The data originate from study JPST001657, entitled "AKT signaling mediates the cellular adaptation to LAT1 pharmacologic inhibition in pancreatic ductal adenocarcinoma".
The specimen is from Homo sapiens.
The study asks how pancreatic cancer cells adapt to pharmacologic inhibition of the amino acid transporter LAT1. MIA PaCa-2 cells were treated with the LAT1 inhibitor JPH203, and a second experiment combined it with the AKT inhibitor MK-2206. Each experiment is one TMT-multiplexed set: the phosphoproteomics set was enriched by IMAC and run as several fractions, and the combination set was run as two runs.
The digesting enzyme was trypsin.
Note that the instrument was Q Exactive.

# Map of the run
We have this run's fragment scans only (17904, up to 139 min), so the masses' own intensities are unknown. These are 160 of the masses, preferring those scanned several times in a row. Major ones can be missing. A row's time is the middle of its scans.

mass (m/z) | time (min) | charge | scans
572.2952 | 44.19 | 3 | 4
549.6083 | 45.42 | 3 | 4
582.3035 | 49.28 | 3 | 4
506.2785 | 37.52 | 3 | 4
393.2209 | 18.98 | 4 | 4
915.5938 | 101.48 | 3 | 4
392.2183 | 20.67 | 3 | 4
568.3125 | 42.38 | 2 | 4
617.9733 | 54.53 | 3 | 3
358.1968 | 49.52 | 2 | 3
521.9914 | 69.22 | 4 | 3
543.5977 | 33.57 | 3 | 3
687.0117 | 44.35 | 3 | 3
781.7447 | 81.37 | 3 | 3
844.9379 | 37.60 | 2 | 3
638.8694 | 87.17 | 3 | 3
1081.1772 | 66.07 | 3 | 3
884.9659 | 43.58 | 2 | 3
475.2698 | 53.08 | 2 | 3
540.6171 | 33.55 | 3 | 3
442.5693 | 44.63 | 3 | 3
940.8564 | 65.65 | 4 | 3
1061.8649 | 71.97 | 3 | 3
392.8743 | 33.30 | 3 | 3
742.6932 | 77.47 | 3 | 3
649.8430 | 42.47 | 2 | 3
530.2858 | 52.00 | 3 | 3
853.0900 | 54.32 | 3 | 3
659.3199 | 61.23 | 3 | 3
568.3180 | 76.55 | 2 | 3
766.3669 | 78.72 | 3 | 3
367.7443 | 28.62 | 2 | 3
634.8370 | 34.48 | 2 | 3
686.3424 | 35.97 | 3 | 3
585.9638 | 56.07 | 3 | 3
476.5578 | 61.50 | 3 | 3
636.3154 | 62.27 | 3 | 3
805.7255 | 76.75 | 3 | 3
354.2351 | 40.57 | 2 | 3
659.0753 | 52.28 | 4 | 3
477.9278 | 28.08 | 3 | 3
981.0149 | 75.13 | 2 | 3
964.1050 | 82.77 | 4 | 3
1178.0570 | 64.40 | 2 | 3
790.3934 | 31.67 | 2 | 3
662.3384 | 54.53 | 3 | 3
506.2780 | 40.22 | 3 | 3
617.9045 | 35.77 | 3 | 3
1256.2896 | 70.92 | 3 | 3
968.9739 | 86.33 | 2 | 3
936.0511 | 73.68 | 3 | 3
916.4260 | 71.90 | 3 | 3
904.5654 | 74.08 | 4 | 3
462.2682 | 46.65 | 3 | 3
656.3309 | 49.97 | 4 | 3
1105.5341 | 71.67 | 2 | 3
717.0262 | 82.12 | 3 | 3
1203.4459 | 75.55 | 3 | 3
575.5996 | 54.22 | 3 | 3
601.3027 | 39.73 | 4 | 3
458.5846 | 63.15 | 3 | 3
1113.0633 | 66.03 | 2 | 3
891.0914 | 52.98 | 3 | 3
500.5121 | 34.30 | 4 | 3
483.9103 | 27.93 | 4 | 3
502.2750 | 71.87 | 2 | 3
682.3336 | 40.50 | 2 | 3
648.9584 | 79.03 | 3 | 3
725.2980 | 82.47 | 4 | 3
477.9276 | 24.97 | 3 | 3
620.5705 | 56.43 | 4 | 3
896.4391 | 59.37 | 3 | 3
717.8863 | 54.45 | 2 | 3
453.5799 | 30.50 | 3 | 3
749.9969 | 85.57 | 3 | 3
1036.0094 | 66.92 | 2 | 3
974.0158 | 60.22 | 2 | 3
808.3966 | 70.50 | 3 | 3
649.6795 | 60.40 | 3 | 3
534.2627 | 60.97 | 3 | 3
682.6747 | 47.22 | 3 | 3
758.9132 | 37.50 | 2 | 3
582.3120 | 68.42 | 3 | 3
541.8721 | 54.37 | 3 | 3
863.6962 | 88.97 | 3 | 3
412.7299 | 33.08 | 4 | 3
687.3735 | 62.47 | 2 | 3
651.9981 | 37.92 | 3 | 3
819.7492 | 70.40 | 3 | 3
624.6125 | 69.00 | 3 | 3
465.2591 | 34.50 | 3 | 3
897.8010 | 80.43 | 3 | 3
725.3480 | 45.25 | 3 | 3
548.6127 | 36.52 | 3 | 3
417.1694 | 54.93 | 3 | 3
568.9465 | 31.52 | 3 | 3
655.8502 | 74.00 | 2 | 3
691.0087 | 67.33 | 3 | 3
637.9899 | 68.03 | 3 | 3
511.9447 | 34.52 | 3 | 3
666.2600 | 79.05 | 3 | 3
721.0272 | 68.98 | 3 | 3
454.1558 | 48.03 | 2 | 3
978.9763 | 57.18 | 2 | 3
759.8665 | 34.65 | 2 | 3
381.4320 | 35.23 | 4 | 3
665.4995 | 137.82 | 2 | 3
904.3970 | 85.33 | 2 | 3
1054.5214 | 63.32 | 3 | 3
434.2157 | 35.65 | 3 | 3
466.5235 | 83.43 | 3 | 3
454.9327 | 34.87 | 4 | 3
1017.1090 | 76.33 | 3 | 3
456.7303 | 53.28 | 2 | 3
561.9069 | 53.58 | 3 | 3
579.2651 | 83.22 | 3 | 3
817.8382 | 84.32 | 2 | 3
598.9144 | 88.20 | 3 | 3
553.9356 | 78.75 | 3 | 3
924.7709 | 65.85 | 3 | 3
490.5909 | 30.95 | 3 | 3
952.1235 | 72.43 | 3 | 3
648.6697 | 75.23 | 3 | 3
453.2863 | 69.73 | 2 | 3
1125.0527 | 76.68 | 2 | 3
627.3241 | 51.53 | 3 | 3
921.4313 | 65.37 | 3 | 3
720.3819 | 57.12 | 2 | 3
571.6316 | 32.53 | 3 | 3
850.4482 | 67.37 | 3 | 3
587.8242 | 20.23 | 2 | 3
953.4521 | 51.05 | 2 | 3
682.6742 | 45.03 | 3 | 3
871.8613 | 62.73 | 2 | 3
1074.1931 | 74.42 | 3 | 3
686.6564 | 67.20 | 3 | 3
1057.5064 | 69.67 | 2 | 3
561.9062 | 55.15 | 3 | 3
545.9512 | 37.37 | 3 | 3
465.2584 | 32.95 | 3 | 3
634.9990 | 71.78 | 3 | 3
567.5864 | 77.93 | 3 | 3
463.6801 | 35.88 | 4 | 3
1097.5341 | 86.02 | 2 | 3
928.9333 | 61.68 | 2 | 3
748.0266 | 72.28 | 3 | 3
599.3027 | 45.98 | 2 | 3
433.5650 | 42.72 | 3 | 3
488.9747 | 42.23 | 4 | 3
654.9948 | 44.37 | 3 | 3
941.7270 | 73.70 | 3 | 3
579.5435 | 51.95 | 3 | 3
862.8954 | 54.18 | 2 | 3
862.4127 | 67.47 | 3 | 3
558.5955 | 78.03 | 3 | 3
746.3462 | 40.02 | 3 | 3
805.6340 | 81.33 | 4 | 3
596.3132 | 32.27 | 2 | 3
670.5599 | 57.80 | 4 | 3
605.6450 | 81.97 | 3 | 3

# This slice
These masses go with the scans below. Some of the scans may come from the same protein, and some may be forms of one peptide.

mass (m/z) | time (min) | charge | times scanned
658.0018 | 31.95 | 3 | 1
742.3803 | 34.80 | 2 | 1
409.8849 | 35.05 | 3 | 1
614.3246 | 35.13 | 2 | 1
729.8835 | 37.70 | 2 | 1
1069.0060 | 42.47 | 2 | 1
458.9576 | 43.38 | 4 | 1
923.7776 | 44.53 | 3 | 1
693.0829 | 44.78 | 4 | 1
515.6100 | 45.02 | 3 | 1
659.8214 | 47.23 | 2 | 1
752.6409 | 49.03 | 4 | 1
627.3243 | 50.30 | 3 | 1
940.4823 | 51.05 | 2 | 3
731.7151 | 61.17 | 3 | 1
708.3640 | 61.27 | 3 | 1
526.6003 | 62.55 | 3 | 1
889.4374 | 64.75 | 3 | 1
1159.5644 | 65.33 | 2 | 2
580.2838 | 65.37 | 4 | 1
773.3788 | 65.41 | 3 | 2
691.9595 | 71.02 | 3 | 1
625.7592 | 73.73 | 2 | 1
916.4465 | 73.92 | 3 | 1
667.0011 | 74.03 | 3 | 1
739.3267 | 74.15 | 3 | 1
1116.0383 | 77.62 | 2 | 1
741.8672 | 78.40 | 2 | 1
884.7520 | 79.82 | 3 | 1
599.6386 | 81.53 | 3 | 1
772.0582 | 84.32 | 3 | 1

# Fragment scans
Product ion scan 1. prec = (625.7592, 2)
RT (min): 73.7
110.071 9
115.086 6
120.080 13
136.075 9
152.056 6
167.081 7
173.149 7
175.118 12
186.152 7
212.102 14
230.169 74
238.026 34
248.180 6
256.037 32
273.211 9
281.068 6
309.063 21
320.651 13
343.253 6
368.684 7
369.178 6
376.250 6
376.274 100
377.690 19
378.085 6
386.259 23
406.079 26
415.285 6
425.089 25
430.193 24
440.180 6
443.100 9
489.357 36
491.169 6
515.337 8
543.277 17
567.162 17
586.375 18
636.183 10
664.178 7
Peak identities: none made
Sequence: no reliable match

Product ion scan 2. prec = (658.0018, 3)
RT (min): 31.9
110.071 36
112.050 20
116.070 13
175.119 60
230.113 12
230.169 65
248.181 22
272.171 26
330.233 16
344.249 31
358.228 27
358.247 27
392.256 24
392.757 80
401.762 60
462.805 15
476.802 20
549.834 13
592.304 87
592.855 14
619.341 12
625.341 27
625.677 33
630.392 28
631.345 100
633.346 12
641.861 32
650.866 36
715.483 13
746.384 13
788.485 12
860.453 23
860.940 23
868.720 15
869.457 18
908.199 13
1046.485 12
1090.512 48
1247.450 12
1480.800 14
Peak identities:
- 175.119: y1 +R
- 592.304: y5
- 1090.512: y10
- 358.228: b1 +(+229.16)-Q
- 715.483: b2 +K(+229.16)
- 358.247: b2++
- 392.757: b3-H3PO4++
- 476.802: b5-H3PO4++
- 641.861: b8-H3PO4++
- 330.233: a1
- 625.341: parent-H3PO4+++
- 230.169: tag ion
- 625.677: parent-H3PO4+++ isotope
Sequence: (+229.16)-QK(+229.16)S(+79.97)PAQSDSTTQR, probability 98%
Source protein: AF4/FMR2 family member 4 (AFF4, Q9UHB7)

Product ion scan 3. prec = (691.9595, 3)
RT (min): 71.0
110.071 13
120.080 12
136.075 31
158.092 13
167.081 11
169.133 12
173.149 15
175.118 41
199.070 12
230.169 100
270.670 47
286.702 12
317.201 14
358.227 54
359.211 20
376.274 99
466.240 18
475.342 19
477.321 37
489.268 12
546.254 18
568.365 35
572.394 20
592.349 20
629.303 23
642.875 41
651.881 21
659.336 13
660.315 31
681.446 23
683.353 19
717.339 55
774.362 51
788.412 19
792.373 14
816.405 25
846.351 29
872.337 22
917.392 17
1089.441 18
Peak identities:
- 175.118: y1 +R
- 466.240: y4 +GYA
- 629.303: y5 +Y
- 846.351: y7 +GC(+57.02)
- 917.392: y8 +A
- 1089.441: y10 +GD
- 317.201: b1 +(+229.16)-S
- 872.337: b5
- 158.092: y1-NH3
- 546.254: b3-H3PO4
- 659.336: b4-H3PO4
- 774.362: b5-H3PO4
- 136.075: imm Y
- 230.169: tag ion
Sequence: (+229.16)-SC(+57.02)S(+79.97)LDLGDAGC(+57.02)YGYAR, probability 98%
Source protein: Leucine-rich repeat and fibronectin type-III domain-containing protein 4 (LRFN4, Q6PJG9)

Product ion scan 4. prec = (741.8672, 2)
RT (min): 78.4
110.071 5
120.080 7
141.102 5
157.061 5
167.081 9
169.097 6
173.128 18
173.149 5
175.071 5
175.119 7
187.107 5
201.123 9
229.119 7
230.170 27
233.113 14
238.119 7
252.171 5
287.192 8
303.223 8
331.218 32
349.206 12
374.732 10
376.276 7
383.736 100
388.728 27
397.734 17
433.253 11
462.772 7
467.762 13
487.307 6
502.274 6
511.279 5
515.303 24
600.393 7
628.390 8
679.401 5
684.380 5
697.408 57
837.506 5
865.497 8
Peak identities:
- 233.113: y2 +DV
- 331.218: b1 +(+229.16)-T
- 515.303: b3 +PS
- 628.390: b4 +L
- 697.408: b5-H3PO4
- 865.497: b7-H3PO4
- 303.223: a1
- 487.307: a3
- 600.393: a4
- 230.170: tag ion
Sequence: (+229.16)-TPSLS(+79.97)PASSLDV, probability 90%
Source protein: Echinoderm microtubule-associated protein-like 3 (EML3, Q32P44)

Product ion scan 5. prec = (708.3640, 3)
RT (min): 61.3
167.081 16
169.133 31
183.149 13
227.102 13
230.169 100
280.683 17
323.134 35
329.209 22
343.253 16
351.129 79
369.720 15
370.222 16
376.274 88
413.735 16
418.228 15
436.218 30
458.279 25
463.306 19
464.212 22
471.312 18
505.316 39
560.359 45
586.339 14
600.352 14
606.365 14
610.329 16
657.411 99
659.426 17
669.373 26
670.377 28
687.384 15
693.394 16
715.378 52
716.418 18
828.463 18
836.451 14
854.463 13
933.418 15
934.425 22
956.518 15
Peak identities:
- 376.274: y1 +K(+229.16)
- 505.316: y2 +E
- 343.253: b1 +(+229.16)-L
- 458.279: b2 +D
- 586.339: b3 +Q
- 715.378: b4 +E
- 828.463: b5 +L
- 956.518: b6 +Q
- 716.418: y4-H3PO4
- 687.384: a4
- 230.169: tag ion
Sequence: (+229.16)-LDQELQQPQT(+79.97)QEK(+229.16), probability 99%
Source protein: TP53-binding protein 1 (TP53BP1, Q12888)

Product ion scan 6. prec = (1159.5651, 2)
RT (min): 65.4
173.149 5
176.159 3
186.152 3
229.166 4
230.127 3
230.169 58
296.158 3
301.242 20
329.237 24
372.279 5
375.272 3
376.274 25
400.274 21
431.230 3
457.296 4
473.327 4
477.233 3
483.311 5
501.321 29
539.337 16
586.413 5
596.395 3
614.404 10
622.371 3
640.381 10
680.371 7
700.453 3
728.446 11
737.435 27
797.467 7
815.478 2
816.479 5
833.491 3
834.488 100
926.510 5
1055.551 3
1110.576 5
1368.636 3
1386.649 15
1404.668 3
Peak identities:
- 376.274: y1 +K(+229.16)
- 539.337: y2 +Y
- 640.381: y3 +T
- 737.435: y4 +P
- 834.488: y5 +P
- 329.237: b1 +(+229.16)-V
- 400.274: b2 +A
- 501.321: b3 +T
- 614.404: b4 +L
- 728.446: b5 +N
- 815.478: b6 +S
- 622.371: y3-H2O
- 816.479: y5-H2O
- 483.311: b3-H2O
- 596.395: b4-H2O
- 797.467: b6-H2O
- 926.510: b7-H2O
- 1055.551: b8-H2O
- 1386.649: b11-H3PO4
- 301.242: a1
- 372.279: a2
- 473.327: a3
- 586.413: a4
- 700.453: a5
- 1110.576: parent-H3PO4++
- 296.158: int. PPT
- 230.169: tag ion
Sequence: (+229.16)-VATLNSEEES(+79.97)DPPTYK(+229.16), probability 60%; else (+229.16)-VATLNS(+79.97)EEESDPPTYK(+229.16), probability 40%
The peaks do not settle the modification site.
Source protein: Vigilin (HDLBP, Q00341)

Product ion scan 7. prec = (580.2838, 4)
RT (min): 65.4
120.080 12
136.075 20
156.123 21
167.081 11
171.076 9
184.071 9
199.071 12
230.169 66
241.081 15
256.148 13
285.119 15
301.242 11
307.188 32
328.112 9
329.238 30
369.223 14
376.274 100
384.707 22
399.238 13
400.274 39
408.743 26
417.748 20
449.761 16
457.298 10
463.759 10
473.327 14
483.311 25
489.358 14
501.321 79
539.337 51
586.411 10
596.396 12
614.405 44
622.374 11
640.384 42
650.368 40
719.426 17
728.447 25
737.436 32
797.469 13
Peak identities:
- 376.274: y1 +K(+229.16)
- 539.337: y2 +Y
- 640.384: y3 +T
- 737.436: y4 +P
- 369.223: y4++
- 417.748: y5++ +P
- 329.238: b1 +(+229.16)-V
- 400.274: b2 +A
- 501.321: b3 +T
- 614.405: b4 +L
- 728.447: b5 +N
- 622.374: y3-H2O
- 719.426: y4-H2O
- 408.743: y5-H2O++
- 483.311: b3-H2O
- 596.396: b4-H2O
- 797.469: b6-H3PO4
- 301.242: a1
- 473.327: a3
- 586.411: a4
- 136.075: imm Y
- 230.169: tag ion
Sequence: (+229.16)-VATLNS(+79.97)EEESDPPTYK(+229.16), probability 98%
Source protein: Vigilin (HDLBP, Q00341)

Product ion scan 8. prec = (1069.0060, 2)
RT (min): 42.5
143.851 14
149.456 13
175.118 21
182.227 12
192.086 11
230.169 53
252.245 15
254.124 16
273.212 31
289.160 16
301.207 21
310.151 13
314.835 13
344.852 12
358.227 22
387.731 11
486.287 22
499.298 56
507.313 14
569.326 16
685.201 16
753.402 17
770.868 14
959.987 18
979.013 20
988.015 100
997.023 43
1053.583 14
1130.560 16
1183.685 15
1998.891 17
Peak identities:
- 175.118: y1 +R
- 289.160: y2 +N
- 499.298: y4 +PI
- 301.207: b1 +(+229.16)-A
- 358.227: b2 +G
- 486.287: b4 +AG
- 753.402: y7-H3PO4
- 569.326: b5-CH4SO
- 770.868: b14-H3PO4++
- 273.212: a1
- 230.169: tag ion
Sequence: (+229.16)-AGAGM(+15.99)ITQHSSNAS(+79.97)PINR, probability 85%; else anything else, probability 15%
Source protein: SAFB-like transcription modulator (SLTM, Q9NWH9)

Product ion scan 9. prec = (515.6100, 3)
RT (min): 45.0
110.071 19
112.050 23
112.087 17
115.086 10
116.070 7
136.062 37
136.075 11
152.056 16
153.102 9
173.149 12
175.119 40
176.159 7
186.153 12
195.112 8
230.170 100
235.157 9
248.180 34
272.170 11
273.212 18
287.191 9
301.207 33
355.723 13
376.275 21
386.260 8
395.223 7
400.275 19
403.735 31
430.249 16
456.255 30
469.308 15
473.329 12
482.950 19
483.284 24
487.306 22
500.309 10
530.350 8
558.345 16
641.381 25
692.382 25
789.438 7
Peak identities:
- 175.119: y1 +R
- 456.255: y4 +PPS
- 403.735: y7++ +PPR
- 301.207: b1 +(+229.16)-A
- 400.275: b2 +V
- 487.306: b3 +S
- 558.345: b4 +A
- 692.382: y6-NH3
- 789.438: y7-NH3
- 395.223: y7-NH3++
- 641.381: b5-H3PO4
- 273.212: a1
- 530.350: a4
- 482.950: parent-H3PO4+++
- 112.087: imm R-NH3
- 230.170: tag ion
- 483.284: parent-H3PO4+++ isotope
Sequence: (+229.16)-AVSAT(+79.97)PPRPPSR, probability 99%
Source protein: Dual E2 ubiquitin-conjugating enzyme/E3 ubiquitin-protein ligase BIRC6 (BIRC6, Q9NR09)

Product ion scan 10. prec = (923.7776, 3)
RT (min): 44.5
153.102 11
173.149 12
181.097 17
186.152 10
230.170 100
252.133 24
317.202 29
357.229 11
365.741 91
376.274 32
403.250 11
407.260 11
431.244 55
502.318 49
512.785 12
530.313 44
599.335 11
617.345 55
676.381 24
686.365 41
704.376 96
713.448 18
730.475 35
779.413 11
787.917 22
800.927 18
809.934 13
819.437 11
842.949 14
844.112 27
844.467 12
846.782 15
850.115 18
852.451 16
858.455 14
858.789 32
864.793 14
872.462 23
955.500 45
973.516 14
Peak identities:
- 376.274: y1 +K(+229.16)
- 730.475: y4 +PTR
- 365.741: y4++
- 317.202: b1 +(+229.16)-S
- 431.244: b2 +N
- 530.313: b3 +V
- 617.345: b4 +S
- 704.376: b5 +S
- 872.462: b7 +PA
- 713.448: y4-NH3
- 357.229: y4-NH3++
- 407.260: y5-H3PO4++
- 809.934: y14-H3PO4++
- 599.335: b4-H2O
- 686.365: b5-H2O
- 955.500: b8-H3PO4
- 403.250: a2
- 502.318: a3
- 676.381: a5
- 844.467: a7
- 230.170: tag ion
Sequence: (+229.16)-SNVSSPAT(+79.97)PTASSSSSTT(+79.97)PTRK(+229.16), probability 25%; else (+229.16)-SNVSSPATPTASSSS(+79.97)STT(+79.97)PTRK(+229.16), probability 5%; else (+229.16)-SNVSSPATPTASS(+79.97)SSSTT(+79.97)PTRK(+229.16), probability 5%; else (+229.16)-SNVSSPATPTAS(+79.97)SSSSTT(+79.97)PTRK(+229.16), probability 5%; else anything else, probability 60%
The peaks do not settle the modification site.
Source protein: TP53-binding protein 1 (TP53BP1, Q12888), if the peptide is right

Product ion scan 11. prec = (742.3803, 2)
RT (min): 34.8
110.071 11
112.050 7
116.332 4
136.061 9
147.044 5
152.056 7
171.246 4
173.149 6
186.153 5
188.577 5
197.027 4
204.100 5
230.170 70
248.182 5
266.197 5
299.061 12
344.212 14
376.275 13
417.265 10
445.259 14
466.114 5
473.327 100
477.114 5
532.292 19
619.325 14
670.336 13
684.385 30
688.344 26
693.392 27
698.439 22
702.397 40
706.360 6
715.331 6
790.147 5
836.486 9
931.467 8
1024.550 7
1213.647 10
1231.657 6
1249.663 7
Peak identities:
- 376.275: y1 +K(+229.16)
- 473.327: y2 +P
- 698.439: y4 +PQ
- 344.212: b1 +(+229.16)-N
- 445.259: b2 +T
- 532.292: b3 +S
- 619.325: b4 +S
- 688.344: b5-H3PO4
- 417.265: a2
- 693.392: parent-H3PO4++
- 230.170: tag ion
Sequence: (+229.16)-NTSSS(+79.97)PQPK(+229.16), probability 98%
Source protein: Cellular tumor antigen p53 (TP53, P04637)

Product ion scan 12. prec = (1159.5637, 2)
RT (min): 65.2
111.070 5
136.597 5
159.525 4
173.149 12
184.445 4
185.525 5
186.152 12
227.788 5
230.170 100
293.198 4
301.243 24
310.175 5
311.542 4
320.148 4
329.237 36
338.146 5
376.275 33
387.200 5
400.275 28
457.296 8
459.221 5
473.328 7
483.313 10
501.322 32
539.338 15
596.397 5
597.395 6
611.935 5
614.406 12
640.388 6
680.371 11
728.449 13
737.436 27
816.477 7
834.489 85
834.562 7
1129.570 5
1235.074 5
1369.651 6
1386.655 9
Same neutral mass as scan 7, at another charge and at about the same time. A modification may sit on another residue here, which would move the fragments between the two sites. Recurring here: that scan's b2, b3, b4, b5, y1, y2, y3 and y4.
Peak identities:
- 376.275: y1 +K(+229.16)
- 539.338: y2 +Y
- 640.388: y3 +T
- 737.436: y4 +P
- 834.489: y5 +P
- 329.237: b1 +(+229.16)-V
- 400.275: b2 +A
- 501.322: b3 +T
- 614.406: b4 +L
- 728.449: b5 +N
- 816.477: y5-H2O
- 483.313: b3-H2O
- 596.397: b4-H2O
- 1386.655: b11-H3PO4
- 301.243: a1
- 473.328: a3
- 459.221: int. PPTY
- 230.170: tag ion
Sequence: (+229.16)-VATLNSEEES(+79.97)DPPTYK(+229.16), probability 50%; else (+229.16)-VATLNS(+79.97)EEESDPPTYK(+229.16), probability 45%
The peaks do not settle the modification site.
Source protein: Vigilin (HDLBP, Q00341)

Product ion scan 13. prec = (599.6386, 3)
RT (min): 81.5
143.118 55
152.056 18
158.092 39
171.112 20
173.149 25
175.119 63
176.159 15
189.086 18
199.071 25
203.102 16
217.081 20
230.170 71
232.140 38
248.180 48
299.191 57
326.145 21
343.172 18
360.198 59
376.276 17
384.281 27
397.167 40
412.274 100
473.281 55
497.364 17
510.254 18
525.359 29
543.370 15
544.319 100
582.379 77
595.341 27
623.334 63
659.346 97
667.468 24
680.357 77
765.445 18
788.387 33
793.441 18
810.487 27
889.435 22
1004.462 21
Peak identities:
- 175.119: y1 +R
- 232.140: y2 +G
- 360.198: y3 +Q
- 473.281: y4 +I
- 544.319: y5 +A
- 659.346: y6 +D
- 788.387: y7 +E
- 889.435: y8 +T
- 1004.462: y9 +D
- 397.167: b1 +(+229.16)-S(+79.97)
- 510.254: b2 +L
- 623.334: b3 +L
- 680.357: b4 +G
- 793.441: b5 +I
- 158.092: y1-NH3
- 343.172: y3-NH3
- 412.274: b2-H3PO4
- 525.359: b3-H3PO4
- 582.379: b4-H3PO4
- 810.487: b6-H3PO4
- 595.341: a3
- 765.445: a5
- 143.118: int. LG-CO
- 171.112: int. LG
- 189.086: int. DT-CO
- 199.071: int. DT-H2O
- 217.081: int. DT
- 230.170: tag ion
Sequence: (+229.16)-S(+79.97)LLGIDTEDAIQGR, probability 99%
Source protein: Centromere protein F (CENPF, P49454)

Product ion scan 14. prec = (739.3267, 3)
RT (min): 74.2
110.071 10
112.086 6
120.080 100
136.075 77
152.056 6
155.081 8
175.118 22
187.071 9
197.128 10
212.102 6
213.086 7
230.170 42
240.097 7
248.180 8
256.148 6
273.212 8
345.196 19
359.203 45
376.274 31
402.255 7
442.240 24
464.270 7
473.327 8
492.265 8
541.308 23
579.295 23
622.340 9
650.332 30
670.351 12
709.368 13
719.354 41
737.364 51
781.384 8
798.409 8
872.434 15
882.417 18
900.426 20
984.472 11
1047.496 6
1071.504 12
Peak identities:
- 175.118: y1 +R
- 359.203: y3 +PS
- 345.196: b1 +(+229.16)-D
- 492.265: b2 +F
- 579.295: b3 +S
- 650.332: b4 +A
- 737.364: b5 +S
- 900.426: b6 +Y
- 1047.496: b7 +F
- 442.240: y4-H3PO4
- 541.308: y5-H3PO4
- 670.351: y6-H3PO4
- 798.409: y7-H3PO4
- 984.472: y9-H3PO4
- 1071.504: y10-H3PO4
- 719.354: b5-H2O
- 882.417: b6-H2O
- 464.270: a2
- 622.340: a4
- 709.368: a5
- 872.434: a6
- 187.071: int. GE
- 112.086: imm R-NH3
- 120.080: imm F
- 136.075: imm Y
- 230.170: tag ion
Sequence: (+229.16)-DFSASYFSGEQEVT(+79.97)PSR, probability 98%
Source protein: Centromere protein F (CENPF, P49454)

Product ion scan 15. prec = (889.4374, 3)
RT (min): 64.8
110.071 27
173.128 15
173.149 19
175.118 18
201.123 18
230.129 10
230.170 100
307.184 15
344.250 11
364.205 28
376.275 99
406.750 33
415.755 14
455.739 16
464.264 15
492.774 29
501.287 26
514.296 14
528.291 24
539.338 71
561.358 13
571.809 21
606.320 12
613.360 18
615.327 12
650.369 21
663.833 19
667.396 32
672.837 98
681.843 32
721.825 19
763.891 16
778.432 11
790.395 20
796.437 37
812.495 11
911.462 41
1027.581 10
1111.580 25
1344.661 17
Peak identities:
- 376.275: y1 +K(+229.16)
- 539.338: y2 +Y
- 667.396: y3 +Q
- 796.437: y4 +E
- 911.462: y5 +D
- 1111.580: y7 +SL
- 721.825: b12++
- 650.369: y3-NH3
- 778.432: y4-H2O
- 613.360: b4-H3PO4
- 307.184: b4-H3PO4++
- 364.205: b5-H3PO4++
- 464.264: b7-H3PO4++
- 492.774: b8-H3PO4++
- 528.291: b9-H3PO4++
- 571.809: b10-H3PO4++
- 615.327: b11-H3PO4++
- 1344.661: b12-H3PO4
- 672.837: b12-H3PO4++
- 173.128: int. IS-CO
- 201.123: int. IS
- 230.170: tag ion
Sequence: (+229.16)-RTGS(+79.97)NISGASSDISLDEQYK(+229.16), probability 80%; else (+229.16)-RT(+79.97)GSNISGASSDISLDEQYK(+229.16), probability 15%
The peaks do not settle the modification site.
Source protein: Oxysterol-binding protein 1 (OSBP, P22059)

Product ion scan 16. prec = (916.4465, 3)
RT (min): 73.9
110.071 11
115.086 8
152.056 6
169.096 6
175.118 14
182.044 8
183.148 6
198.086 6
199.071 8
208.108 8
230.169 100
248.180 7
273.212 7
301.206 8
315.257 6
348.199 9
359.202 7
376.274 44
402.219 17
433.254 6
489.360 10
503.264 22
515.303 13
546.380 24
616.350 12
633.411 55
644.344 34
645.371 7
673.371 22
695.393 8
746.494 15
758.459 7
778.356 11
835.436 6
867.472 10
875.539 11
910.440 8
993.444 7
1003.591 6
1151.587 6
Peak identities:
- 376.274: y1 +K(+229.16)
- 489.360: y2 +L
- 546.380: y3 +G
- 633.411: y4 +S
- 746.494: y5 +I
- 875.539: y6 +E
- 1003.591: y7 +Q
- 402.219: b2 +(+229.16)-GD
- 515.303: b3 +L
- 644.344: b4 +E
- 993.444: y15-NH3++
- 616.350: a4
- 910.440: parent-H2O+++
- 230.169: tag ion
Sequence: (+229.16)-GDLETS(+79.97)NLQDM(+15.99)QSQEISGLK(+229.16), probability 50%; else (+229.16)-GDLET(+79.97)SNLQDM(+15.99)QSQEISGLK(+229.16), probability 45%
The peaks do not settle the modification site.
Source protein: Centromere protein F (CENPF, P49454)

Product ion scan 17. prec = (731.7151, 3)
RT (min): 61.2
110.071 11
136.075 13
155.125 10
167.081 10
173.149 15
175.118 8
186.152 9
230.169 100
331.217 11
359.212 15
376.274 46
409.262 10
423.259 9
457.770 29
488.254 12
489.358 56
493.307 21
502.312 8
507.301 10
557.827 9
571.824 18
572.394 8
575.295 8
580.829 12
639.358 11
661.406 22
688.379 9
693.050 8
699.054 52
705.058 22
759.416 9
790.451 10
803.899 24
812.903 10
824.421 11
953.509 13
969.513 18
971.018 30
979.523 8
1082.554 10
Peak identities:
- 376.274: y1 +K(+229.16)
- 489.358: y2 +L
- 661.406: y4 +GD
- 790.451: y5 +E
- 953.509: y6 +Y
- 1082.554: y7 +E
- 359.212: b1 +(+229.16)-E
- 488.254: b2 +E
- 423.259: b3++ +K(+229.16)
- 457.770: b4-H3PO4++
- 507.301: b5-H3PO4++
- 571.824: b6-H3PO4++
- 803.899: b10-H3PO4++
- 331.217: a1
- 699.054: parent-H3PO4+++
- 136.075: imm Y
- 230.169: tag ion
Sequence: (+229.16)-EEK(+229.16)S(+79.97)VEYEGDLK(+229.16), probability 99%
Source protein: TP53-binding protein 1 (TP53BP1, Q12888)

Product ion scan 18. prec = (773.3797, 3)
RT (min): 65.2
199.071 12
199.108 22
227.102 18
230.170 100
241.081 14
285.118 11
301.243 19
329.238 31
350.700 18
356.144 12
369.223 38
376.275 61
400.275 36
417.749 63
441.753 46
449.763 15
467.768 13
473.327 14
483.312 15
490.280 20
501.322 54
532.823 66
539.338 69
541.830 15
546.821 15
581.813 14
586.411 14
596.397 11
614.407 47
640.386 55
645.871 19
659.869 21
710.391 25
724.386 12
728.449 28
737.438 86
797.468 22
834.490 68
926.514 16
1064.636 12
The same neutral mass as scan 7, in a different charge state and at about the same time. Shared peaks include that scan's b4, b5, y1, y2, y3, y4, y4++ and y5++.
Peak identities:
- 376.275: y1 +K(+229.16)
- 539.338: y2 +Y
- 640.386: y3 +T
- 737.438: y4 +P
- 369.223: y4++
- 834.490: y5 +P
- 417.749: y5++
- 329.238: b1 +(+229.16)-V
- 400.275: b2 +A
- 501.322: b3 +T
- 614.407: b4 +L
- 728.449: b5 +N
- 483.312: b3-H2O
- 596.397: b4-H2O
- 797.468: b6-H3PO4
- 926.514: b7-H3PO4
- 301.243: a1
- 473.327: a3
- 586.411: a4
- 199.108: int. PT
- 230.170: tag ion
Sequence: (+229.16)-VATLNS(+79.97)EEESDPPTYK(+229.16), probability 90%; else (+229.16)-VATLNSEEES(+79.97)DPPTYK(+229.16), probability 5%
The peaks do not settle the modification site.
Source protein: Vigilin (HDLBP, Q00341)

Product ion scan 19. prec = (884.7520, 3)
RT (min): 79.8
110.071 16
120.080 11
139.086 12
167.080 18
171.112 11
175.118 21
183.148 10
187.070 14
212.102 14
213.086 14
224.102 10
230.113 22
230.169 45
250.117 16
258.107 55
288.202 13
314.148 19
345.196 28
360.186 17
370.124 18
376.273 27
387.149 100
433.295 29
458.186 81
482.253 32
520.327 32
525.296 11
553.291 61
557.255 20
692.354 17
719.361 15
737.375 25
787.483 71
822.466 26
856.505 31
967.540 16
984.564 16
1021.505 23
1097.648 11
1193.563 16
Peak identities:
- 175.118: y1 +R
- 288.202: y2 +L
- 692.354: y6
- 1021.505: y9 +SLE
- 1193.563: y11 +GD
- 345.196: b1 +(+229.16)-D
- 482.253: b2 +H
- 553.291: b3 +A
- 737.375: b5 +PS
- 360.186: b5-H2O++
- 525.296: a3
- 110.071: imm H
- 120.080: imm F
- 230.169: tag ion
Sequence: (+229.16)-DHAPSIPTS(+79.97)PFGDSLESSTELR, probability 55%; else (+229.16)-DHAPS(+79.97)IPTSPFGDSLESSTELR, probability 20%; else (+229.16)-DHAPSIPT(+79.97)SPFGDSLESSTELR, probability 15%
The peaks do not settle the modification site.
Source protein: Microtubule cross-linking factor 1 (MTCL1, Q9Y4B5)

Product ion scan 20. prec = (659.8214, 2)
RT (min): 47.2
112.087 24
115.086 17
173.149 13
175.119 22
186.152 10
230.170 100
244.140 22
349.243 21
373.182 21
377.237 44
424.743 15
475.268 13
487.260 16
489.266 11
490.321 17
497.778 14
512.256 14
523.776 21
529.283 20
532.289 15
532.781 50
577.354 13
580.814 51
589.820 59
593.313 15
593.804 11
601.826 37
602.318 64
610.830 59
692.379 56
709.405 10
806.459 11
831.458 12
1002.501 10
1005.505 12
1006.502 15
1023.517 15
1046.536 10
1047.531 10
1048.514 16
Peak identities:
- 175.119: y1 +R
- 377.237: b1 +(+229.16)-F
- 490.321: b2 +I
- 577.354: b3 +S
- 692.379: b4 +D
- 424.743: b5++ +R
- 489.266: b6++ +E
- 244.140: y2-H3PO4
- 373.182: y3-H3PO4
- 529.283: y4-H3PO4
- 831.458: b5-NH3
- 1046.536: b7-H3PO4
- 523.776: b7-H3PO4++
- 349.243: a1
- 610.830: parent-H3PO4++
- 112.087: imm R-NH3
- 230.170: tag ion
- 1047.531: b7-H3PO4 isotope
Sequence: (+229.16)-FISDRES(+79.97)R, probability 99%
Source protein: Sodium-coupled neutral amino acid symporter 1 (SLC38A1, Q9H2H9)

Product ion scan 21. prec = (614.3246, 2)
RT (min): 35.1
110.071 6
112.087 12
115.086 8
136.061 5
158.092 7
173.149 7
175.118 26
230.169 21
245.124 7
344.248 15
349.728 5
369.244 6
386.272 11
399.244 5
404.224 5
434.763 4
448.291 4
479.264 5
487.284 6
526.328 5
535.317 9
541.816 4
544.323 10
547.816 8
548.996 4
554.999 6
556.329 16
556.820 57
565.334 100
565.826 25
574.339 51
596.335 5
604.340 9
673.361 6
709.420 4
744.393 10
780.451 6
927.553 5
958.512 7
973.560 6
Peak identities:
- 175.118: y1 +R
- 404.224: y4 +AAS
- 604.340: y6 +SI
- 386.272: b1 +(+229.16)-R
- 158.092: y1-NH3
- 245.124: y2-NH3
- 673.361: y7-H3PO4
- 744.393: y8-H3PO4
- 526.328: b3-H3PO4
- 399.244: b6-H3PO4++
- 434.763: b7-H3PO4++
- 565.334: parent-H3PO4++
- 112.087: imm R-NH3
- 230.169: tag ion
Sequence: (+229.16)-RAS(+79.97)SIAASR, probability 95%
Source protein: Tetratricopeptide repeat protein 7A (TTC7A, Q9ULT0)

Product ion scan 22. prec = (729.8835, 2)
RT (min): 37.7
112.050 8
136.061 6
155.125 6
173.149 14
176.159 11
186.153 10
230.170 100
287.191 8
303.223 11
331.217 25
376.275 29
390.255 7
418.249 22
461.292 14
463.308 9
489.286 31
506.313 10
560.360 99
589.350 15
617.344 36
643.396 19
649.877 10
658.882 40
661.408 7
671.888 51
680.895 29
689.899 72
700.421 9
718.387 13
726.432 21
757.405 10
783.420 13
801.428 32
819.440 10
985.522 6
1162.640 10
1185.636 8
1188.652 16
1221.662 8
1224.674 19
Peak identities:
- 376.275: y1 +K(+229.16)
- 463.308: y2 +S
- 560.360: y3 +P
- 331.217: b1 +(+229.16)-T
- 418.249: b2 +S
- 489.286: b3 +A
- 617.344: b4 +Q
- 718.387: b5 +T
- 643.396: y4-H3PO4
- 801.428: b6-H3PO4
- 985.522: b8-H3PO4
- 303.223: a1
- 390.255: a2
- 461.292: a3
- 589.350: a4
- 680.895: parent-H3PO4++
- 230.170: tag ion
Sequence: (+229.16)-TSAQTT(+79.97)PSK(+229.16), probability 95%
Source protein: Centrosomal protein 43 (CEP43, O95684)

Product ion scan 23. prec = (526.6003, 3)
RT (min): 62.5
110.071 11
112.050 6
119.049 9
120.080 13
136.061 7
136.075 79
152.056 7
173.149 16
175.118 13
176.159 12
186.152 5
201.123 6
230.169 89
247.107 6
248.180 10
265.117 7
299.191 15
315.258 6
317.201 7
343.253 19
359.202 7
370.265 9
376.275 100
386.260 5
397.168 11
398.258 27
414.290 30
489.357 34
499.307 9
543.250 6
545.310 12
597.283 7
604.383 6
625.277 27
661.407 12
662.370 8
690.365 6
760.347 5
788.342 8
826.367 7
Compared with scan 17, this peptide measures about 615.34 Da lighter. Shared peaks include scan 17's y1, y2 and y4.
Peak identities:
- 376.275: y1 +K(+229.16)
- 489.357: y2 +L
- 604.383: y3 +D
- 661.407: y4 +G
- 397.168: b1 +(+229.16)-S(+79.97)
- 625.277: b3 +VE
- 788.342: b4 +Y
- 398.258: b2-H3PO4
- 690.365: b4-H3PO4
- 597.283: a3
- 760.347: a4
- 136.075: imm Y
- 230.169: tag ion
Sequence: (+229.16)-S(+79.97)VEYEGDLK(+229.16), probability 95%
Source protein: TP53-binding protein 1 (TP53BP1, Q12888)

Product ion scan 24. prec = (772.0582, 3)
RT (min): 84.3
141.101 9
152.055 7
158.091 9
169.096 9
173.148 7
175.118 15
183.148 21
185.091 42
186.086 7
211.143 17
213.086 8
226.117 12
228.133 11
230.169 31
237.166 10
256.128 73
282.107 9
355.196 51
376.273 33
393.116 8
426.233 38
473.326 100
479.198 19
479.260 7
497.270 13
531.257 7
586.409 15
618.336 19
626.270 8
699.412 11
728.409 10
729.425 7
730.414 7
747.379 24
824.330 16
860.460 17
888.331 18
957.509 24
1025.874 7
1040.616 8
Peak identities:
- 376.273: y1 +K(+229.16)
- 473.326: y2 +P
- 237.166: y2++
- 586.409: y3 +L
- 1040.616: y7
- 185.091: b2 +(+42.01)-AA
- 256.128: b3 +A
- 355.196: b4 +V
- 426.233: b5 +A
- 497.270: b6 +A
- 860.460: y15-H3PO4++
- 479.260: b6-H2O
- 228.133: a3
- 183.148: int. LP-CO
- 186.086: int. GAG
- 211.143: int. LP
- 213.086: int. PD
- 226.117: int. PQ
- 393.116: int. PQS(+79.97)
- 230.169: tag ion
Sequence: (+42.01)-AAAVAAAGAGEPQS(+79.97)PDELLPK(+229.16), probability 90%
Source protein: Mitochondrial import receptor subunit TOM22 homolog (TOMM22, Q9NS69)

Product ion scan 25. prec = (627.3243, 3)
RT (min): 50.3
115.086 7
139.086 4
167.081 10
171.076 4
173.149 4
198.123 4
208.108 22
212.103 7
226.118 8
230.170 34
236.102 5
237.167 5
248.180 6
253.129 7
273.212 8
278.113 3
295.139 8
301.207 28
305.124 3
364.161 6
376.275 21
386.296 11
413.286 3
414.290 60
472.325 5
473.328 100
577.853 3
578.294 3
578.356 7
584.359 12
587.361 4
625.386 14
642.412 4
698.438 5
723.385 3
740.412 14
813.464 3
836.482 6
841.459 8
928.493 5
Compared with scan 11, the neutral mass is about 396.21 Da heavier. The peaks in common include scan 11's y1, y2 and y4. Shifted by that mass: that scan's b1 to 740.412 (b5 here).
Peak identities:
- 376.275: y1 +K(+229.16)
- 473.328: y2 +P
- 237.167: y2++
- 698.438: y4 +PQ
- 301.207: b1 +(+229.16)-A
- 414.290: b2 +L
- 625.386: b4 +PN
- 740.412: b5 +N(+0.98)
- 584.359: y3-NH3
- 723.385: b5-NH3
- 273.212: a1
- 386.296: a2
- 198.123: int. PQ-CO
- 212.103: int. PN
- 226.118: int. PQ
- 230.170: tag ion
Sequence: (+229.16)-ALPNN(+0.98)T(+79.97)SSSPQPK(+229.16), probability 70%; else anything else, probability 30%
Source protein: Cellular tumor antigen p53 (TP53, P04637), if the peptide is right

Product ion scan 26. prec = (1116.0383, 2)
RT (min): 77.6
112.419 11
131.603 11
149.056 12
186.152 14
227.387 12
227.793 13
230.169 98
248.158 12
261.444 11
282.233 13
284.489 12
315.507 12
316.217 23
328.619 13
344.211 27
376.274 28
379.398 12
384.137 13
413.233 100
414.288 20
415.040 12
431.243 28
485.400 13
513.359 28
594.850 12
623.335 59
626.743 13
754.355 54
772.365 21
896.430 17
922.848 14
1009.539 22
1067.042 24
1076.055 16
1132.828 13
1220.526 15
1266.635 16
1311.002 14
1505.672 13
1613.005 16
Peak identities:
- 376.274: y1 +K(+229.16)
- 623.335: y3 +SC(+57.02)
- 896.430: y6 +TGD
- 344.211: b1 +(+229.16)-N
- 413.233: b2-H3PO4
- 754.355: b5-H3PO4
- 316.217: a1
- 1067.042: parent-H3PO4++
- 230.169: tag ion
Sequence: (+229.16)-NS(+79.97)PEDLGLSLTGDSC(+57.02)K(+229.16), probability 70%; else (+229.16)-NSPEDLGLS(+79.97)LTGDSC(+57.02)K(+229.16), probability 20%
The peaks do not settle the modification site.
Source protein: TP53-binding protein 1 (TP53BP1, Q12888)

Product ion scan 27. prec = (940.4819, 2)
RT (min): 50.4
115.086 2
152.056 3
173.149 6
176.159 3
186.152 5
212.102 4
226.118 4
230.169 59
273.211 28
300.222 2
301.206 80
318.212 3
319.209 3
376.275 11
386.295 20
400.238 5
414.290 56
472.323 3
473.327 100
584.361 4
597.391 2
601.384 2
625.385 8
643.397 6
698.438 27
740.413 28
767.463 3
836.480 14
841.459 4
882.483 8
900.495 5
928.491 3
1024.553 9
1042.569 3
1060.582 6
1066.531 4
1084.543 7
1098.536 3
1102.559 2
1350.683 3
Relative to scan 11, this peptide measures about 396.20 Da heavier. Recurring here: scan 11's y1, y2 and y4. Shifted by that mass: that scan's b1 to 740.413 (b5 here).
Peak identities:
- 376.275: y1 +K(+229.16)
- 473.327: y2 +P
- 601.384: y3 +Q
- 698.438: y4 +P
- 301.206: b1 +(+229.16)-A
- 414.290: b2 +L
- 625.385: b4 +PN
- 740.413: b5 +N(+0.98)
- 584.361: y3-NH3
- 767.463: y5-H2O
- 1042.569: y8-H3PO4
- 1084.543: b9-H3PO4
- 273.211: a1
- 386.295: a2
- 597.391: a4
- 212.102: int. PN
- 226.118: int. PQ
- 230.169: tag ion
Sequence: (+229.16)-ALPNN(+0.98)T(+79.97)SSSPQPK(+229.16), probability 90%
Source protein: Cellular tumor antigen p53 (TP53, P04637)

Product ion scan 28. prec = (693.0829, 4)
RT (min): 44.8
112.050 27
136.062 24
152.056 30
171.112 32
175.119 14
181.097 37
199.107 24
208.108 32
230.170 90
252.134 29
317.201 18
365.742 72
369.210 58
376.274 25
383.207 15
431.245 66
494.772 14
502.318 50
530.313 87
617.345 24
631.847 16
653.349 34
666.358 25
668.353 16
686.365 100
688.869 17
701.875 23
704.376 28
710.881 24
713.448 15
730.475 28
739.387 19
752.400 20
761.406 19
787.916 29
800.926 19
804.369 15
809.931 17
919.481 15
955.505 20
Peak identities:
- 376.274: y1 +K(+229.16)
- 730.475: y4 +PTR
- 365.742: y4++
- 317.201: b1 +(+229.16)-S
- 431.245: b2 +N
- 530.313: b3 +V
- 617.345: b4 +S
- 704.376: b5 +S
- 713.448: y4-NH3
- 631.847: y10-H3PO4++
- 710.881: y12-H3PO4++
- 761.406: y13-H3PO4++
- 809.931: y14-H3PO4++
- 686.365: b5-H2O
- 955.505: b8-H3PO4
- 502.318: a3
- 171.112: int. PT-CO
- 181.097: int. PT-H2O
- 199.107: int. PT
- 230.170: tag ion
Sequence: (+229.16)-SNVSSPAT(+79.97)PTASSS(+79.97)SSTTPTRK(+229.16), probability 20%; else (+229.16)-SNVSSPAT(+79.97)PTASSSS(+79.97)STTPTRK(+229.16), probability 15%; else (+229.16)-SNVSSPAT(+79.97)PTASS(+79.97)SSSTTPTRK(+229.16), probability 15%; else (+229.16)-SNVSSPAT(+79.97)PTASSSSS(+79.97)TTPTRK(+229.16), probability 10%; else anything else, probability 40%
The peaks do not settle the modification site.
Source protein: TP53-binding protein 1 (TP53BP1, Q12888), if the peptide is right

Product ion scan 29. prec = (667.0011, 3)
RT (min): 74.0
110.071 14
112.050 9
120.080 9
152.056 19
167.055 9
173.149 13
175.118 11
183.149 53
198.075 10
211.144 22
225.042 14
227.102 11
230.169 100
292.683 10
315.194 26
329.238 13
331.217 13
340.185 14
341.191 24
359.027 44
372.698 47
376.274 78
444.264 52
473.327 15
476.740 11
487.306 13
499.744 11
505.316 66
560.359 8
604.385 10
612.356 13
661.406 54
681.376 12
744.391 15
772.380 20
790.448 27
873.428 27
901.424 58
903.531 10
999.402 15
Peak identities:
- 376.274: y1 +K(+229.16)
- 505.316: y2 +E
- 604.385: y3 +V
- 661.406: y4 +G
- 790.448: y5 +E
- 903.531: y6 +L
- 329.238: b1 +(+229.16)-V
- 444.264: b2 +D
- 999.402: b6
- 487.306: y2-H2O
- 612.356: b4-H3PO4
- 772.380: b5-H3PO4
- 901.424: b6-H3PO4
- 183.149: int. PL-CO
- 211.144: int. PL
- 227.102: int. EP
- 340.185: int. EPL
- 230.169: tag ion
Sequence: (+229.16)-VDVS(+79.97)C(+57.02)EPLEGVEK(+229.16), probability 99%
Source protein: TP53-binding protein 1 (TP53BP1, Q12888)

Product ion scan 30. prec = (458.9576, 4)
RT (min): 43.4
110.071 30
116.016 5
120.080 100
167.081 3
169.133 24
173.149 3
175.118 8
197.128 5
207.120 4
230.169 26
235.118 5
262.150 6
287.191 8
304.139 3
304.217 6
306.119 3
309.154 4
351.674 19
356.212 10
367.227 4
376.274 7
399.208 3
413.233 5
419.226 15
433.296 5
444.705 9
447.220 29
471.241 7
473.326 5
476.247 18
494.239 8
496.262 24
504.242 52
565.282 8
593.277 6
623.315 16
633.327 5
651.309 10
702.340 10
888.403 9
Peak identities:
- 175.118: y1 +R
- 262.150: y2 +S
- 399.208: y3 +H
- 496.262: y4 +P
- 287.191: b1 +(+229.16)-G
- 447.220: b2 +C(+57.02)
- 504.242: b3 +G
- 651.309: b4 +F
- 565.282: y5-H3PO4
- 702.340: y6-H3PO4
- 351.674: y6-H3PO4++
- 888.403: y8-H3PO4
- 444.705: y8-H3PO4++
- 494.239: y9-H3PO4++
- 419.226: a2
- 476.247: a3
- 623.315: a4
- 169.133: int. PV-CO
- 197.128: int. PV
- 235.118: int. PH
- 110.071: imm H
- 120.080: imm F
- 230.169: tag ion
Sequence: (+229.16)-GC(+57.02)GFPVGEHS(+79.97)PHSR, probability 99%
Source protein: Microtubule cross-linking factor 1 (MTCL1, Q9Y4B5)

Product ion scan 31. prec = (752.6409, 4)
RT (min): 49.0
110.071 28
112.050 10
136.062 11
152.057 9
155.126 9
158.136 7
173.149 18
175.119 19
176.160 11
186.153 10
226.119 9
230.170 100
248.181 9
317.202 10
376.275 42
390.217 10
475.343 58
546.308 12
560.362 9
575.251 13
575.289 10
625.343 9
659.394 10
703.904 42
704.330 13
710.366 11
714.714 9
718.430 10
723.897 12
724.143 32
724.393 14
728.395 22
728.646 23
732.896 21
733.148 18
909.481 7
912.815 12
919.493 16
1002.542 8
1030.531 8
Peak identities: none made
Sequence: unassigned

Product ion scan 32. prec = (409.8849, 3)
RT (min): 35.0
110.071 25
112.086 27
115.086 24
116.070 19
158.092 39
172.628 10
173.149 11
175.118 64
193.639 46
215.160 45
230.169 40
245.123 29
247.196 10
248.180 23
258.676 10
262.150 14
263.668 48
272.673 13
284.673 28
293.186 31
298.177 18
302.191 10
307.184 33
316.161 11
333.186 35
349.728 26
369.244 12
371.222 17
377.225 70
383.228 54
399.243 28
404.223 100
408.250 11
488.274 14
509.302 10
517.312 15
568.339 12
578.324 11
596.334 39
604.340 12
Same neutral mass as scan 21, in a different charge state and at about the same time. Shared peaks include that scan's y1, y4 and y6.
Peak identities:
- 175.118: y1 +R
- 262.150: y2 +S
- 333.186: y3 +A
- 404.223: y4 +A
- 517.312: y5 +I
- 604.340: y6 +S
- 193.639: b1++ +(+229.16)-R
- 158.092: y1-NH3
- 245.123: y2-NH3
- 316.161: y3-NH3
- 263.668: b3-H3PO4++
- 307.184: b4-H3PO4++
- 399.243: b6-H3PO4++
- 377.225: parent-H3PO4+++
- 112.086: imm R-NH3
- 230.169: tag ion
Sequence: (+229.16)-RAS(+79.97)SIAASR, probability 98%
Source protein: Tetratricopeptide repeat protein 7A (TTC7A, Q9ULT0)

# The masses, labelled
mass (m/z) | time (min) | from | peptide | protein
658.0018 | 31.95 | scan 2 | (+229.16)-QK(+229.16)S(+79.97)PAQSDSTTQR | AFF4
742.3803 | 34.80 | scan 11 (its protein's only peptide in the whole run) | (+229.16)-NTSSS(+79.97)PQPK(+229.16) | TP53 (rests on one peptide)
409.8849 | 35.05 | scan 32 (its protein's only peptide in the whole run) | (+229.16)-RAS(+79.97)SIAASR | TTC7A (rests on one peptide)
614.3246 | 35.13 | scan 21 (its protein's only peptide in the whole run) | (+229.16)-RAS(+79.97)SIAASR | TTC7A (rests on one peptide)
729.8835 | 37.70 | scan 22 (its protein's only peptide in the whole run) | (+229.16)-TSAQTT(+79.97)PSK(+229.16) | CEP43 (rests on one peptide)
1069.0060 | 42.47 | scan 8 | (+229.16)-AGAGM(+15.99)ITQHSSNAS(+79.97)PINR | SLTM
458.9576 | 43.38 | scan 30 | (+229.16)-GC(+57.02)GFPVGEHS(+79.97)PHSR | MTCL1
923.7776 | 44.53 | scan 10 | (+229.16)-SNVSSPAT(+79.97)PTASSSSSTT(+79.97)PTRK(+229.16) (only a guess) | TP53BP1, if the peptide is right
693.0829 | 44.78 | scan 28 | (+229.16)-SNVSSPAT(+79.97)PTASSS(+79.97)SSTTPTRK(+229.16) (only a guess) | TP53BP1, if the peptide is right
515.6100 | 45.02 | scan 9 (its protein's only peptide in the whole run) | (+229.16)-AVSAT(+79.97)PPRPPSR | BIRC6 (rests on one peptide)
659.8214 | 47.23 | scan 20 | (+229.16)-FISDRES(+79.97)R | SLC38A1
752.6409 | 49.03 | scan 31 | no label | -
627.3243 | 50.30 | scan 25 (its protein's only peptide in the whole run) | (+229.16)-ALPNN(+0.98)T(+79.97)SSSPQPK(+229.16) (uncertain) | TP53, if the peptide is right (rests on one peptide)
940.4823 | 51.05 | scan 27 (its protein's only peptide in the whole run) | (+229.16)-ALPNN(+0.98)T(+79.97)SSSPQPK(+229.16) | TP53 (rests on one peptide)
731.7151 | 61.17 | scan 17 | (+229.16)-EEK(+229.16)S(+79.97)VEYEGDLK(+229.16) | TP53BP1
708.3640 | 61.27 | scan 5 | (+229.16)-LDQELQQPQT(+79.97)QEK(+229.16) | TP53BP1
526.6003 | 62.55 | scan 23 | (+229.16)-S(+79.97)VEYEGDLK(+229.16) | TP53BP1
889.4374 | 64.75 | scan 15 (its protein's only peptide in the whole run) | (+229.16)-RTGS(+79.97)NISGASSDISLDEQYK(+229.16) (site uncertain) | OSBP (rests on one peptide)
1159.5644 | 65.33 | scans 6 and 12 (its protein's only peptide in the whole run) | (+229.16)-VATLNSEEES(+79.97)DPPTYK(+229.16) (site uncertain) | HDLBP (rests on one peptide)
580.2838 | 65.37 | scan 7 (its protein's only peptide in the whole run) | (+229.16)-VATLNS(+79.97)EEESDPPTYK(+229.16) | HDLBP (rests on one peptide)
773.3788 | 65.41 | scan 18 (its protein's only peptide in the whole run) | (+229.16)-VATLNS(+79.97)EEESDPPTYK(+229.16) (site uncertain) | HDLBP (rests on one peptide)
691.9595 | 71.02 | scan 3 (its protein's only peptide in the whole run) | (+229.16)-SC(+57.02)S(+79.97)LDLGDAGC(+57.02)YGYAR | LRFN4 (rests on one peptide)
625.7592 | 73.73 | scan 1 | no label | -
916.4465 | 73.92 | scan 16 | (+229.16)-GDLETS(+79.97)NLQDM(+15.99)QSQEISGLK(+229.16) (site uncertain) | CENPF
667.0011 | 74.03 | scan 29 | (+229.16)-VDVS(+79.97)C(+57.02)EPLEGVEK(+229.16) | TP53BP1
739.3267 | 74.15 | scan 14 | (+229.16)-DFSASYFSGEQEVT(+79.97)PSR | CENPF
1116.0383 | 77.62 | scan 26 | (+229.16)-NS(+79.97)PEDLGLSLTGDSC(+57.02)K(+229.16) (site uncertain) | TP53BP1
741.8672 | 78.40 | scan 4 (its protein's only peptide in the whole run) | (+229.16)-TPSLS(+79.97)PASSLDV | EML3 (rests on one peptide)
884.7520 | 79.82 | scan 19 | (+229.16)-DHAPSIPTS(+79.97)PFGDSLESSTELR (site uncertain) | MTCL1
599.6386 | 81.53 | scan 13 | (+229.16)-S(+79.97)LLGIDTEDAIQGR | CENPF
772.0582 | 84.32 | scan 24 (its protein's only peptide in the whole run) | (+42.01)-AAAVAAAGAGEPQS(+79.97)PDELLPK(+229.16) | TOMM22 (rests on one peptide)

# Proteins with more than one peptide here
- Scans 5, 17, 23, 26 and 29: 5 peptides of TP53-binding protein 1 (TP53BP1, Q12888). These scans cover residues 499-514, 768-780, 806-817 and 846-858 of its 1972 residues. Scans 10 and 28 may belong here too.
- Scans 11 and 27: 2 peptides of Cellular tumor antigen p53 (TP53, P04637). These scans cover residues 307-319 of its 393 residues. Scan 25 may belong here too.
- Scans 13, 14 and 16: 3 peptides of Centromere protein F (CENPF, P49454). These scans cover residues 240-256, 1243-1262 and 1654-1667 of its 3114 residues.
- Scans 19 and 30: 2 peptides of Microtubule cross-linking factor 1 (MTCL1, Q9Y4B5). These scans cover residues 614-635 and 1097-1110 of its 1905 residues.